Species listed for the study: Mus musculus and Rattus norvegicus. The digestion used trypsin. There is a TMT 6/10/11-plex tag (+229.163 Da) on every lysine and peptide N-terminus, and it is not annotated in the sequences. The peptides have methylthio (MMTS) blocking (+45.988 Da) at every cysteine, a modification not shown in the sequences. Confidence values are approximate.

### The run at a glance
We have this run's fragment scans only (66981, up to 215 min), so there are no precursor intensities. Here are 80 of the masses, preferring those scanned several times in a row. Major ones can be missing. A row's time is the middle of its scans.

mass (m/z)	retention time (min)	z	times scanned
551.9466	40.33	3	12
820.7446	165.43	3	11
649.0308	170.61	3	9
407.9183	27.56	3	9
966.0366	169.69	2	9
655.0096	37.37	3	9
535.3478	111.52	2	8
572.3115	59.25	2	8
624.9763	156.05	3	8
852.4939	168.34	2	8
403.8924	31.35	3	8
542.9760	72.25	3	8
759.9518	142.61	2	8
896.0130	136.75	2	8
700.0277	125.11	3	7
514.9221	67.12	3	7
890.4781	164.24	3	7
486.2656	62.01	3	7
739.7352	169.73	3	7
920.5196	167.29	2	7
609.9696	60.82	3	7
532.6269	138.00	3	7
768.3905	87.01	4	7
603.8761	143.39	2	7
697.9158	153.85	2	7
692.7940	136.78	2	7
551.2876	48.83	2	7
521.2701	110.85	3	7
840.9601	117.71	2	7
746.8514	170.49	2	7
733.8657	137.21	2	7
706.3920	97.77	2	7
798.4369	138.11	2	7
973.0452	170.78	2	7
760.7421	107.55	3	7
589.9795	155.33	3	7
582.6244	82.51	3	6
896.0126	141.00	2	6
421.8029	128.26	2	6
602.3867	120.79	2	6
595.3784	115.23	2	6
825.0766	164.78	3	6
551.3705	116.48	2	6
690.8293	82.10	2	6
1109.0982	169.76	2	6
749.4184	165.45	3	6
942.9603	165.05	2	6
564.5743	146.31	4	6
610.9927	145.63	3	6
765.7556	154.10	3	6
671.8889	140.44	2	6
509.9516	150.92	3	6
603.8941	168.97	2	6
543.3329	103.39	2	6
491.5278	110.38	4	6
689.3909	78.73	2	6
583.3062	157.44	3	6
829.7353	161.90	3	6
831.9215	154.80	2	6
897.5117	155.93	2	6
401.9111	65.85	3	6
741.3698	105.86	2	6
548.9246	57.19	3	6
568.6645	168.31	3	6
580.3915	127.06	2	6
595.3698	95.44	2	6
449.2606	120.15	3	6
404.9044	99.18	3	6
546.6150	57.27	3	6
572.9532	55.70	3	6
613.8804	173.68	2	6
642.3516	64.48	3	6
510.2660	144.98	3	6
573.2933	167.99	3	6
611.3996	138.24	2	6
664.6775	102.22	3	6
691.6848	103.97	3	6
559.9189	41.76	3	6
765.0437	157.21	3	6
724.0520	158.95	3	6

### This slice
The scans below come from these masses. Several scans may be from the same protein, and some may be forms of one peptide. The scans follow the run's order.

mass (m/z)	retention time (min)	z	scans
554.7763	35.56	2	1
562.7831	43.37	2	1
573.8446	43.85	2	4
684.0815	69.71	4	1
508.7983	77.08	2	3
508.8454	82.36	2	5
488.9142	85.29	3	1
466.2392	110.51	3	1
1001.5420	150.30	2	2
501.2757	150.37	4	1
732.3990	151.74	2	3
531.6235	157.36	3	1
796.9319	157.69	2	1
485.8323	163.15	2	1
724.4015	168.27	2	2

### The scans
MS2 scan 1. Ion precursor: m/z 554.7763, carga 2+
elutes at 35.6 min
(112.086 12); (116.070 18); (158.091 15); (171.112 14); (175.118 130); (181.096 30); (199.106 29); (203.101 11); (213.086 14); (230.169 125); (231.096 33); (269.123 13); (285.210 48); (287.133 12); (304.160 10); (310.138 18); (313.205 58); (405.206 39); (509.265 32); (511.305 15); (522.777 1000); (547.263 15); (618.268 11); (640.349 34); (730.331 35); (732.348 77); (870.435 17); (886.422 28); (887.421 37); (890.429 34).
Candidate: M[Oxidation]PTETER (prob. 0.90)
Source protein: Protein S100-A11 (S100a11, Q6B345, Rattus norvegicus)
Peaks accounted for:
112.086 → imm. R-NH3
158.091 → y_1-NH3
175.118 → y_1
230.169 → intact tag
287.133 → y_2-NH3
304.160 → y_2
405.206 → y_3
511.305 → b_3-CH4SO
522.777 → precursor-CH4SO(2+)
618.268 → y_5-NH3
640.349 → b_4-CH4SO
732.348 → y_6
870.435 → b_6-CH4SO

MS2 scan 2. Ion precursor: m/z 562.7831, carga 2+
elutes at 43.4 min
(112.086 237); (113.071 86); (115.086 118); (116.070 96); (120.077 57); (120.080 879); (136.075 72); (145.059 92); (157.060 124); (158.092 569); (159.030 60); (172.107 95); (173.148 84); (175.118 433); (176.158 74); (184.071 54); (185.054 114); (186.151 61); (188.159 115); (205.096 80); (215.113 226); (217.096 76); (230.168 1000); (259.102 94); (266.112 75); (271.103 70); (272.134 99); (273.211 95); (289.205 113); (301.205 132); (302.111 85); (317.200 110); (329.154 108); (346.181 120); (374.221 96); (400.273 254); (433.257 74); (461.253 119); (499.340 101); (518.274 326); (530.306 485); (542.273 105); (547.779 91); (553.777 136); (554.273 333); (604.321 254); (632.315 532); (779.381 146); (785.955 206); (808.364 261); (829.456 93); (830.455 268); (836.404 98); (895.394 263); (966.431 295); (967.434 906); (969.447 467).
Candidate: SGSGNFGGGR (prob. 0.99)
Source protein: Heterogeneous nuclear ribonucleoprotein A1 (Hnrnpa1, P04256, Rattus norvegicus)
Peaks accounted for:
112.086 → imm. R-NH3
120.080 → imm. F
145.059 → int GS
158.092 → y_1-NH3
175.118 → y_1
205.096 → int FG
215.113 → y_2-NH3
230.168 → intact tag
259.102 → int SGN
272.134 → y_3-NH3
289.205 → a_1
317.200 → b_1
329.154 → y_4-NH3
346.181 → y_4
374.221 → b_2
433.257 → a_3
461.253 → b_3
518.274 → b_4
553.777 → precursor-H2O(2+)
554.273 → precursor-NH3(2+)
604.321 → a_5
632.315 → b_5
779.381 → b_6
808.364 → y_9
836.404 → b_7

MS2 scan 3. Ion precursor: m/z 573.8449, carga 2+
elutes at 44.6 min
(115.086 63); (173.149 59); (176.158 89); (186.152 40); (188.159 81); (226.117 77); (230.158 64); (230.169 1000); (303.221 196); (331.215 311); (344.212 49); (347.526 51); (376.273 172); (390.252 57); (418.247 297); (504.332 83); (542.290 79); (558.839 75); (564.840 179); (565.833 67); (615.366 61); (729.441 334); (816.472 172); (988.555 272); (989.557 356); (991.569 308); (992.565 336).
Candidate: unidentified

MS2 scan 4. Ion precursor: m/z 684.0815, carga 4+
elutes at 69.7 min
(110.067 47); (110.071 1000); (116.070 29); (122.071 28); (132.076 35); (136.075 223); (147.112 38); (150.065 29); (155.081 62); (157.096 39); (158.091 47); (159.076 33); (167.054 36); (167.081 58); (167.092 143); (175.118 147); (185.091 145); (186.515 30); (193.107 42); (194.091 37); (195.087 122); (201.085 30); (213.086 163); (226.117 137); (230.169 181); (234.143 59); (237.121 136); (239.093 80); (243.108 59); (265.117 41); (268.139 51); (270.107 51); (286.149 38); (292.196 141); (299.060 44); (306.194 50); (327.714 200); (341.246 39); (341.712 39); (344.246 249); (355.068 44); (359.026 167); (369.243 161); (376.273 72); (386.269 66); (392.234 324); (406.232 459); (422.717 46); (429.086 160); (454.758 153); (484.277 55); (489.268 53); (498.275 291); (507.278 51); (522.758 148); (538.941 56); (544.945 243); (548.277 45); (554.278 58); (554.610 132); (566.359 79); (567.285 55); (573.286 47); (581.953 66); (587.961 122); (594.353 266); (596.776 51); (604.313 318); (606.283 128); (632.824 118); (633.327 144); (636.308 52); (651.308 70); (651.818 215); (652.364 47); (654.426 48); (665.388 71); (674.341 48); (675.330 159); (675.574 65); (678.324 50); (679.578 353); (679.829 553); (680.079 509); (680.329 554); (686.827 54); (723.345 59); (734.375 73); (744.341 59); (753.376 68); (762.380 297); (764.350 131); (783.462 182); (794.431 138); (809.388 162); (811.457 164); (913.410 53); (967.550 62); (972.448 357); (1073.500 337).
Candidate: RPGAAEPSPDGTTGHTYNQYTQR (prob. 0.99)
Source protein: Fibronectin (Fn1, P04937, Rattus norvegicus)
Peaks accounted for:
110.071 → imm. H
136.075 → imm. Y
155.081 → int PG
157.096 → int PS-CO
158.091 → y_1-NH3
159.076 → int GT
167.081 → int PS-H2O
167.092 → int GH-CO
175.118 → y_1
185.091 → int PS
195.087 → int GH
201.085 → int AE
213.086 → int PD
226.117 → int PGA
230.169 → intact tag
237.121 → int TY-CO
243.108 → int NQ
265.117 → int TY
270.107 → int PDG
286.149 → y_2-NH3
306.194 → b_4(2+)
341.712 → b_5(2+)
386.269 → b_1
406.232 → b_6(2+)
454.758 → b_7(2+)
489.268 → b_8-H2O(2+)
498.275 → b_8(2+)
554.278 → b_15(3+)
567.285 → y_4
587.961 → b_16(3+)
594.353 → b_4-NH3
596.776 → y_9-H2O(2+)
604.313 → b_10(2+)
632.824 → b_11(2+)
633.327 → b_11(2+) M+1
665.388 → b_5-NH3
674.341 → b_12-H2O(2+)
678.324 → y_5-NH3
679.578 → precursor-H2O(4+)
679.829 → precursor-NH3(4+)
680.079 → precursor-NH3(4+) M+1
680.329 → b_18(3+)
753.376 → b_14-H2O(2+)
762.380 → b_14(2+)
783.462 → a_6
794.431 → b_6-NH3
809.388 → y_6
811.457 → b_6
913.410 → y_16(2+)
972.448 → y_7
1073.500 → y_8

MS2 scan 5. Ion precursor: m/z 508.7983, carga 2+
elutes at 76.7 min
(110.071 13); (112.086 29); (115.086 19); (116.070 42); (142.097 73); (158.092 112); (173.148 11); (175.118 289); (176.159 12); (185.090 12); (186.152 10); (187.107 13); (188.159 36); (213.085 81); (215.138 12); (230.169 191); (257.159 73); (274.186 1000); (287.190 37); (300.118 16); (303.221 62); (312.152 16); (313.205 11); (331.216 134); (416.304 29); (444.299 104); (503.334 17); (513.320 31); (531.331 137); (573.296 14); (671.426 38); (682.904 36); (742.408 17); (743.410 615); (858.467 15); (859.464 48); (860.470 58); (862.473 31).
Candidate: TISPDVR (prob. 0.98)
Source protein: Fibronectin (Fn1, P04937, Rattus norvegicus)
Peaks accounted for:
112.086 → imm. R-NH3
158.092 → y_1-NH3
175.118 → y_1
185.090 → int SP
213.085 → int PD
230.169 → intact tag
257.159 → y_2-NH3
274.186 → y_2
300.118 → int SPD
303.221 → a_1
312.152 → int PDV
331.216 → b_1
416.304 → a_2
444.299 → b_2
503.334 → a_3
513.320 → b_3-H2O
531.331 → b_3
573.296 → y_5
743.410 → b_5

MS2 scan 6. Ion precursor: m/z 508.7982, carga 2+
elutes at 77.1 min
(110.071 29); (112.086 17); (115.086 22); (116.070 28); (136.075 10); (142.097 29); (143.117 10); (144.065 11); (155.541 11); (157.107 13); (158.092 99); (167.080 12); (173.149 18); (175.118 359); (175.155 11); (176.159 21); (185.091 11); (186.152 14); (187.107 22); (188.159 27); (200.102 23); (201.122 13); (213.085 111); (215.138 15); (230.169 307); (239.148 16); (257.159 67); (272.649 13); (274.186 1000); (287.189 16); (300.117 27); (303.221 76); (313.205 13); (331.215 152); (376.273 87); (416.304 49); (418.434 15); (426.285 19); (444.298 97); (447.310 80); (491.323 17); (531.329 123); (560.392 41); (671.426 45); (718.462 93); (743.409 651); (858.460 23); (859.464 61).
The same precursor as scan 5 and at about the same time. Shared peaks include that scan's b_1, b_2, b_3, b_5, y_1 and y_2.
Candidate: TISPDVR (prob. 0.90)
Source protein: Fibronectin (Fn1, P04937, Rattus norvegicus)
Peaks accounted for:
112.086 → imm. R-NH3
157.107 → y_1-H2O
158.092 → y_1-NH3
167.080 → int SP-H2O
175.118 → y_1
185.091 → int SP
201.122 → int IS
213.085 → int PD
230.169 → intact tag
257.159 → y_2-NH3
274.186 → y_2
300.117 → int SPD
303.221 → a_1
331.215 → b_1
416.304 → a_2
426.285 → b_2-H2O
444.298 → b_2
531.329 → b_3
743.409 → b_5

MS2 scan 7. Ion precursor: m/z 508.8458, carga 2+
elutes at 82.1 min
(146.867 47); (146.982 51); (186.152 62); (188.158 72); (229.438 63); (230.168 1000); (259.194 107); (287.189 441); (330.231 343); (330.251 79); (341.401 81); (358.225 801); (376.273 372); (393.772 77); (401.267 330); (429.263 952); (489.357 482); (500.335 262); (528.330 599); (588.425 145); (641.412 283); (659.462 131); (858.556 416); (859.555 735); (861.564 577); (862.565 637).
Candidate: unassigned

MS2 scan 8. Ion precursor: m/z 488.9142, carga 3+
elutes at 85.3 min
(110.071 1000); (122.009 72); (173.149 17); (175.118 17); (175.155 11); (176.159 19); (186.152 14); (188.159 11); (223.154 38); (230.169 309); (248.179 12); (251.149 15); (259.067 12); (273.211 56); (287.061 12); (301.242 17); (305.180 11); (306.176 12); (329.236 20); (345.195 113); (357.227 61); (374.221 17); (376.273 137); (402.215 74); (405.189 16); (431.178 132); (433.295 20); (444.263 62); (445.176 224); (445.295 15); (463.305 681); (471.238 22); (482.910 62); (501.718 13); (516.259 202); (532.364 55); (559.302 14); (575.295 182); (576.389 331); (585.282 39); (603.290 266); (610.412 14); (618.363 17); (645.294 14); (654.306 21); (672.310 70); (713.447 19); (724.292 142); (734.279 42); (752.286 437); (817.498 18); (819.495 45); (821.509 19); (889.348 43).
Candidate: DGNSCHLSK (prob. 0.99)
Source protein: Protein S100-A11 (S100a11, Q6B345, Rattus norvegicus)
Peaks accounted for:
110.071 → imm. H
223.154 → int HL-CO
230.169 → intact tag
251.149 → int HL
259.067 → int CH-CO
287.061 → int CH
345.195 → b_1
357.227 → y_4(2+)
374.221 → a_2
376.273 → y_1
402.215 → b_2
445.176 → b_6(2+)
445.295 → y_2-H2O
463.305 → y_2
482.910 → precursor-H2O(3+)
501.718 → b_7(2+)
516.259 → b_3
575.295 → a_4
576.389 → y_3
585.282 → b_4-H2O
603.290 → b_4
713.447 → y_4
724.292 → a_5
734.279 → b_5-H2O
752.286 → b_5
889.348 → b_6

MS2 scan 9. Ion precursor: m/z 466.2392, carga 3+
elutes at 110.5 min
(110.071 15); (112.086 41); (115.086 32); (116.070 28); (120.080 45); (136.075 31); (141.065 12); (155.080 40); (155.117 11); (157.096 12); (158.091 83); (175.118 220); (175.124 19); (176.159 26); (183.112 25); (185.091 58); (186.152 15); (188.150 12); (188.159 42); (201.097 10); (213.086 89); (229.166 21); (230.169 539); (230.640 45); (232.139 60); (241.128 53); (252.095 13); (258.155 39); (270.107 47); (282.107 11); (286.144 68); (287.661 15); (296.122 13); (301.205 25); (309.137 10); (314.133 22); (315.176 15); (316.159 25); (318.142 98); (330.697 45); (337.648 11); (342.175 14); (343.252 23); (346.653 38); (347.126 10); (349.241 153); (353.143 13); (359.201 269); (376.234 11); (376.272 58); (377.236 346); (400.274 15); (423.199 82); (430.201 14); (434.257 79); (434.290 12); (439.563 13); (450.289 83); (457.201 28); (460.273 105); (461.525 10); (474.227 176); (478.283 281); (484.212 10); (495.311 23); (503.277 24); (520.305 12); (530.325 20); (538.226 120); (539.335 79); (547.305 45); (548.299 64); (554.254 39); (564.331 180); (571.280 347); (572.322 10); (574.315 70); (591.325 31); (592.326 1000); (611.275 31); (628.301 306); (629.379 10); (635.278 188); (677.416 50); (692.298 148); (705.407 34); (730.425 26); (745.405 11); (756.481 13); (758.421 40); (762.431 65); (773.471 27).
Candidate: FTNIGPDTM[Oxidation]R (prob. 0.99)
Source protein: Fibronectin (Fn1, P04937, Rattus norvegicus)
Peaks accounted for:
112.086 → imm. R-NH3
120.080 → imm. F
155.080 → int GP
158.091 → y_1-NH3
175.118 → y_1
185.091 → int PD-CO
213.086 → int PD
230.169 → intact tag
258.155 → y_2-CH4SO
270.107 → int GPD
286.144 → y_5-CH4SO(2+)
296.122 → int PDT-H2O
309.137 → y_5-H2O(2+)
314.133 → int PDT
318.142 → y_5(2+)
337.648 → y_6-H2O(2+)
346.653 → y_6(2+)
349.241 → a_1
359.201 → y_3-CH4SO
377.236 → b_1
423.199 → y_3
450.289 → a_2
460.273 → b_2-H2O
474.227 → y_4-CH4SO
478.283 → b_2
538.226 → y_4
564.331 → a_3
571.280 → y_5-CH4SO
574.315 → b_3-H2O
592.326 → b_3
628.301 → y_6-CH4SO
635.278 → y_5
677.416 → a_4
692.298 → y_6
705.407 → b_4
745.405 → b_5-NH3
762.431 → b_5

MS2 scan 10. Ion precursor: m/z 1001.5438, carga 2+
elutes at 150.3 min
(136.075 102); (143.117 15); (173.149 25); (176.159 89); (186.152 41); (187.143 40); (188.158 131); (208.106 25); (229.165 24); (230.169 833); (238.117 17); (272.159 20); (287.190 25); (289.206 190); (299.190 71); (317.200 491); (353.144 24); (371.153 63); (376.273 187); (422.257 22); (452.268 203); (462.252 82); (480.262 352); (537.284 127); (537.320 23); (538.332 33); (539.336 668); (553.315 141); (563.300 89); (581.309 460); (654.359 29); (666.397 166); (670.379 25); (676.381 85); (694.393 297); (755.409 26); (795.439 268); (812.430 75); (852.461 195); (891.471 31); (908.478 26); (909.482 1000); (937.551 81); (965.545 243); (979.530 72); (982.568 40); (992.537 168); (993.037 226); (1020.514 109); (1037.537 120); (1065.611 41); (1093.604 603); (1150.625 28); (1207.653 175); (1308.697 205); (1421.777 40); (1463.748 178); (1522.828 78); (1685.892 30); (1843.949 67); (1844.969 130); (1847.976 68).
Candidate: SYTITGLQPGTDYK (prob. 0.99)
Source protein: Fibronectin (Fn1, P04937, Rattus norvegicus)
Peaks accounted for:
136.075 → imm. Y
230.169 → intact tag
272.159 → int ITG
289.206 → a_1
317.200 → b_1
371.153 → int PGTD
376.273 → y_1
452.268 → a_2
462.252 → b_2-H2O
480.262 → b_2
539.336 → y_2
553.315 → a_3
563.300 → b_3-H2O
581.309 → b_3
654.359 → y_3
666.397 → a_4
676.381 → b_4-H2O
694.393 → b_4
755.409 → y_4
795.439 → b_5
812.430 → y_5
852.461 → b_6
891.471 → y_6-H2O
909.482 → y_6
937.551 → a_7
965.545 → b_7
992.537 → precursor-H2O(2+)
993.037 → precursor-NH3(2+)
1020.514 → y_7-NH3
1037.537 → y_7
1065.611 → a_8
1093.604 → b_8
1150.625 → y_8
1207.653 → y_9
1308.697 → y_10
1421.777 → y_11
1463.748 → b_12
1522.828 → y_12
1685.892 → y_13

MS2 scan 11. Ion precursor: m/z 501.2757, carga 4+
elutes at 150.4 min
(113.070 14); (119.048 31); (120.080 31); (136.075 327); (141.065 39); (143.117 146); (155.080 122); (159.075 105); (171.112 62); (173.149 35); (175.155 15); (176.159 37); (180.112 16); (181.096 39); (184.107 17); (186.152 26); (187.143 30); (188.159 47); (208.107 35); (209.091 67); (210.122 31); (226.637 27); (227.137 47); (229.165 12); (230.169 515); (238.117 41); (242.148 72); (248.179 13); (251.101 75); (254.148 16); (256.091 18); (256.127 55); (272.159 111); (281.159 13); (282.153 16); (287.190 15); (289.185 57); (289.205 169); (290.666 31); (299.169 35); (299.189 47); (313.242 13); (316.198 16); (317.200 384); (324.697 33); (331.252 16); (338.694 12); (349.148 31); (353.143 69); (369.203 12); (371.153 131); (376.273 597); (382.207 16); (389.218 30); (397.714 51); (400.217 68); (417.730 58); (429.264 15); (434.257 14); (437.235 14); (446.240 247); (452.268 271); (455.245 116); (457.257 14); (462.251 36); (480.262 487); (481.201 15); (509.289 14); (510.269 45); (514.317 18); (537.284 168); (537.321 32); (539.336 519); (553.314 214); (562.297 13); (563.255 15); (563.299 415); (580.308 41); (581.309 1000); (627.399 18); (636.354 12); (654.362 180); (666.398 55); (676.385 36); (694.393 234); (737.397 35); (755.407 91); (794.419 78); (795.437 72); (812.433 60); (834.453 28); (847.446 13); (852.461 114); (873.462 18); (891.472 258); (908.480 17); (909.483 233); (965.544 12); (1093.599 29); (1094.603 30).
Same neutral mass as scan 10, in a different charge state and at about the same time. The peaks in common include that scan's b_7, b_8, y_1, y_2, y_3, y_4, y_5 and y_6.
Candidate: SYTITGLQPGTDYK (prob. 0.99)
Source protein: Fibronectin (Fn1, P04937, Rattus norvegicus)
Peaks accounted for:
136.075 → imm. Y
141.065 → int TG-H2O
143.117 → int GL-CO
155.080 → int PG
159.075 → int TG
171.112 → int GL
230.169 → intact tag
238.117 → int PGT-H2O
242.148 → int LQ
254.148 → int ITG-H2O
256.127 → int PGT
272.159 → int ITG
289.205 → a_1
299.169 → int GLQ
317.200 → b_1
369.203 → y_4-H2O(2+)
371.153 → int PGTD
376.273 → y_1
397.714 → y_5-H2O(2+)
400.217 → int TGLQ
446.240 → y_6-H2O(2+)
452.268 → a_2
455.245 → y_6(2+)
462.251 → b_2-H2O
480.262 → b_2
510.269 → y_7-H2O(2+)
539.336 → y_2
553.314 → a_3
563.299 → b_3-H2O
581.309 → b_3
636.354 → y_3-H2O
654.362 → y_3
666.398 → a_4
676.385 → b_4-H2O
694.393 → b_4
737.397 → y_4-H2O
755.407 → y_4
794.419 → y_5-H2O
795.437 → b_5
812.433 → y_5
834.453 → b_6-H2O
852.461 → b_6
891.472 → y_6-H2O
909.483 → y_6
965.544 → b_7
1093.599 → b_8
1094.603 → b_8 M+1

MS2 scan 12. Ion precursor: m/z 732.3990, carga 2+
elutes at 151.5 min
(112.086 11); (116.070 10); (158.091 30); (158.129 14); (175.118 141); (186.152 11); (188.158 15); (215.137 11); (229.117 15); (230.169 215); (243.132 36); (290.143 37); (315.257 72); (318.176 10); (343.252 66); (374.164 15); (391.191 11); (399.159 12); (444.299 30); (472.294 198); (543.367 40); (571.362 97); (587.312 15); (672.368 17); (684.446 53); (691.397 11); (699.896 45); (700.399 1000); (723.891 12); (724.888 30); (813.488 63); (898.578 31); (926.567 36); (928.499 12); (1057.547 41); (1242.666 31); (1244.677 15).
Candidate: IEVIEIM[Oxidation]TDR (prob. 0.99)
Source protein: Heterogeneous nuclear ribonucleoprotein A1 (Hnrnpa1, P04256, Rattus norvegicus)
Peaks accounted for:
112.086 → imm. R-NH3
158.091 → y_1-NH3
175.118 → y_1
230.169 → intact tag
290.143 → y_2
315.257 → a_1
343.252 → b_1
374.164 → y_3-NH3
391.191 → y_3
444.299 → a_2
472.294 → b_2
543.367 → a_3
571.362 → b_3
587.312 → y_5-CH4SO
684.446 → b_4
700.399 → precursor-CH4SO(2+)
723.891 → precursor-NH3(2+)
813.488 → b_5
898.578 → a_6
926.567 → b_6
928.499 → y_8-CH4SO
1057.547 → y_9-CH4SO

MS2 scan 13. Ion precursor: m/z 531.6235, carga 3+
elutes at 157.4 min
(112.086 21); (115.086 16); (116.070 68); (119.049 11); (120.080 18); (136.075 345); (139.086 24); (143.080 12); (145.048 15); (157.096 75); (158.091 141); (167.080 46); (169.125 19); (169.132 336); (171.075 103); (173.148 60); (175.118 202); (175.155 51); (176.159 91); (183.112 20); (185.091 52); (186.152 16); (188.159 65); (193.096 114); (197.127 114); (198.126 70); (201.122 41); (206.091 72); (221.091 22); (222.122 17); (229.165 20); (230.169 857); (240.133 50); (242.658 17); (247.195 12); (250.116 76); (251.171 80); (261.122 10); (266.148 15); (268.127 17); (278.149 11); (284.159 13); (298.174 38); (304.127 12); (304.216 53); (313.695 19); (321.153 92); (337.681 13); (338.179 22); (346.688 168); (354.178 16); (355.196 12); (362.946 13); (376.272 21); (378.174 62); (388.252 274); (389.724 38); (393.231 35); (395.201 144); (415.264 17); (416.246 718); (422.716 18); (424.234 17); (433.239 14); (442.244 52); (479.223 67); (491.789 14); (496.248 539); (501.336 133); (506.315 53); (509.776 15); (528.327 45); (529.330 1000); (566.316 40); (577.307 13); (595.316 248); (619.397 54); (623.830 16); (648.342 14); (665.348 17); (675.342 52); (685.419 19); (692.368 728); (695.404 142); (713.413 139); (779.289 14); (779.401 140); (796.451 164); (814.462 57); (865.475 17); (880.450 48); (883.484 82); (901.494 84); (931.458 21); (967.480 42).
Candidate: WLPSTSPVTGYR (prob. 0.99)
Source protein: Fibronectin (Fn1, P04937, Rattus norvegicus)
Peaks accounted for:
112.086 → imm. R-NH3
136.075 → imm. Y
157.096 → int PS-CO
158.091 → y_1-NH3
167.080 → int PS-H2O
169.132 → int PV-CO
175.118 → y_1
183.112 → int VT-H2O
185.091 → int PS
193.096 → int GY-CO
197.127 → int PV
201.122 → int VT
221.091 → int GY
230.169 → intact tag
266.148 → int SPV-H2O
284.159 → int SPV
298.174 → int LPS
321.153 → y_2-NH3
337.681 → y_6-H2O(2+)
338.179 → y_2
346.688 → y_6(2+)
355.196 → int PVTG
378.174 → y_3-NH3
388.252 → a_1
395.201 → y_3
416.246 → b_1
479.223 → y_4-NH3
496.248 → y_4
501.336 → a_2
529.330 → b_2
577.307 → y_5-H2O
595.316 → y_5
675.342 → y_6-NH3
685.419 → a_4
692.368 → y_6
695.404 → b_4-H2O
713.413 → b_4
779.401 → y_7
796.451 → b_5-H2O
814.462 → b_5
880.450 → y_8
883.484 → b_6-H2O
901.494 → b_6
967.480 → y_9

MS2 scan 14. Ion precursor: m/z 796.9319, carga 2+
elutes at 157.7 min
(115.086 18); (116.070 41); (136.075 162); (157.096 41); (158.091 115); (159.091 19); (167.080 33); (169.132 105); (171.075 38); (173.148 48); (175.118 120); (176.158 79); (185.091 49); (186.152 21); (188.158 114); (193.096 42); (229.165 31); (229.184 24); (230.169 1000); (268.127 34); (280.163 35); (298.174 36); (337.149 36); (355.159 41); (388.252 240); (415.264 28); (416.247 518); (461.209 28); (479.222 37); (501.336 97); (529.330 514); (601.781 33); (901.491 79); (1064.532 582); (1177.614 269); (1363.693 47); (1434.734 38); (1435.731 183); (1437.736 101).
The same neutral mass as scan 13, at another charge and at about the same time. Shared peaks include that scan's b_1, b_2, b_6 and y_1.
Candidate: WLPSTSPVTGYR (prob. 0.90)
Source protein: Fibronectin (Fn1, P04937, Rattus norvegicus)
Peaks accounted for:
136.075 → imm. Y
157.096 → int PS-CO
158.091 → y_1-NH3
159.091 → imm. W
167.080 → int PS-H2O
175.118 → y_1
185.091 → int PS
230.169 → intact tag
280.163 → int LPS-H2O
298.174 → int LPS
388.252 → a_1
416.247 → b_1
479.222 → y_4-NH3
501.336 → a_2
529.330 → b_2
901.491 → b_6
1064.532 → y_10
1177.614 → y_11

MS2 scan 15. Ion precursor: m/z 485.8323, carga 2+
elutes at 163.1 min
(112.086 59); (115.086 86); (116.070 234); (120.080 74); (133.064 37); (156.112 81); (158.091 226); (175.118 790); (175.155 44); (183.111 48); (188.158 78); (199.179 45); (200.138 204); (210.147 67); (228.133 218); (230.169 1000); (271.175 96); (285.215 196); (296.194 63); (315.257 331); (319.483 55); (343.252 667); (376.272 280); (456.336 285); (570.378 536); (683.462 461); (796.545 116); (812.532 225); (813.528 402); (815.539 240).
Candidate: not identified

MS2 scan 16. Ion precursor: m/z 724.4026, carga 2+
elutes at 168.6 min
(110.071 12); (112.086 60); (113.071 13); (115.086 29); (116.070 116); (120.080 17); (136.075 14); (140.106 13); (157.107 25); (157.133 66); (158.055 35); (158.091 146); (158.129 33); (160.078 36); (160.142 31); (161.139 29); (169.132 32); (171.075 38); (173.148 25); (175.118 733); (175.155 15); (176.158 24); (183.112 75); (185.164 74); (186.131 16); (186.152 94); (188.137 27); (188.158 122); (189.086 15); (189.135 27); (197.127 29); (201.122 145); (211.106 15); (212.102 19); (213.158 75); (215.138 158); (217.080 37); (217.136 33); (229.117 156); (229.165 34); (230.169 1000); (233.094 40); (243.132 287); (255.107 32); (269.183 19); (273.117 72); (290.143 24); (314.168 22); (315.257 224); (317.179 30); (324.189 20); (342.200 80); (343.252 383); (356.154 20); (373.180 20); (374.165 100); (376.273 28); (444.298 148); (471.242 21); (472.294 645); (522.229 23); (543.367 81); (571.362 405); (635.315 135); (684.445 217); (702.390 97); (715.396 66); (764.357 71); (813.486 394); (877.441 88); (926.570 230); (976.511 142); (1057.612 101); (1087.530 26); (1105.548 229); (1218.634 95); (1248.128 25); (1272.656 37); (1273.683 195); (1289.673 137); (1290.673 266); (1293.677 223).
Compared with scan 12, this peptide measures about 15.99 Da lighter. The peaks in common include scan 12's b_1, b_2, b_3, b_4, b_5, b_6, y_1 and y_2.
Candidate: IEVIEIMTDR (prob. 0.99)
Source protein: Heterogeneous nuclear ribonucleoprotein A1 (Hnrnpa1, P04256, Rattus norvegicus)
Peaks accounted for:
112.086 → imm. R-NH3
157.107 → y_1-H2O
158.091 → y_1-NH3
175.118 → y_1
185.164 → int VI-CO
189.086 → int TD-CO
201.122 → int EV-CO
211.106 → int EV-H2O
213.158 → int VI
215.138 → int IE-CO
217.080 → int TD
229.117 → int EV
230.169 → intact tag
233.094 → int MT
243.132 → int IE
273.117 → y_2-NH3
290.143 → y_2
315.257 → a_1
324.189 → int EVI-H2O
342.200 → int EVI
343.252 → b_1
373.180 → y_3-H2O
374.165 → y_3-NH3
444.298 → a_2
471.242 → int EVIE
472.294 → b_2
522.229 → y_4
543.367 → a_3
571.362 → b_3
635.315 → y_5
684.445 → b_4
715.396 → precursor-H2O(2+)
764.357 → y_6
813.486 → b_5
877.441 → y_7
926.570 → b_6
976.511 → y_8
1057.612 → b_7
1087.530 → y_9-H2O
1105.548 → y_9
1273.683 → b_9

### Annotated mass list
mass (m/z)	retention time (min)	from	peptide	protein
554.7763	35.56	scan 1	M[Oxidation]PTETER	S100a11
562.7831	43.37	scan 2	SGSGNFGGGR	Hnrnpa1
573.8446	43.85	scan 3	unknown	-
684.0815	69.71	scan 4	RPGAAEPSPDGTTGHTYNQYTQR	Fn1
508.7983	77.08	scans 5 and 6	TISPDVR	Fn1
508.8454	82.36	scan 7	unknown	-
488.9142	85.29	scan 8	DGNSCHLSK	S100a11
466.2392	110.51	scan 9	FTNIGPDTM[Oxidation]R	Fn1
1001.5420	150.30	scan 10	SYTITGLQPGTDYK	Fn1
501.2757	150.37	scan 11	SYTITGLQPGTDYK	Fn1
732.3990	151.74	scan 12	IEVIEIM[Oxidation]TDR	Hnrnpa1
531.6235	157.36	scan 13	WLPSTSPVTGYR	Fn1
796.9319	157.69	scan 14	WLPSTSPVTGYR	Fn1
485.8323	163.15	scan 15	unknown	-
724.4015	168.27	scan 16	IEVIEIMTDR	Hnrnpa1

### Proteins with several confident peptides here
- Scans 1 and 8: 2 peptides of Protein S100-A11 (S100a11, Q6B345, Rattus norvegicus). These scans cover residues 1-7 and 23-31 of its 98 residues.
- Scans 2, 12 and 16: 2 peptides of Heterogeneous nuclear ribonucleoprotein A1 (Hnrnpa1, P04256, Rattus norvegicus). These scans cover residues 131-140 and 197-206 of its 320 residues.
- Scans 4, 5, 6, 9, 10, 11, 13 and 14: 5 peptides of Fibronectin (Fn1, P04937, Rattus norvegicus). These scans cover residues 1365-1374, 1652-1663, 1950-1970 and 2425-2447 of its 2477 residues.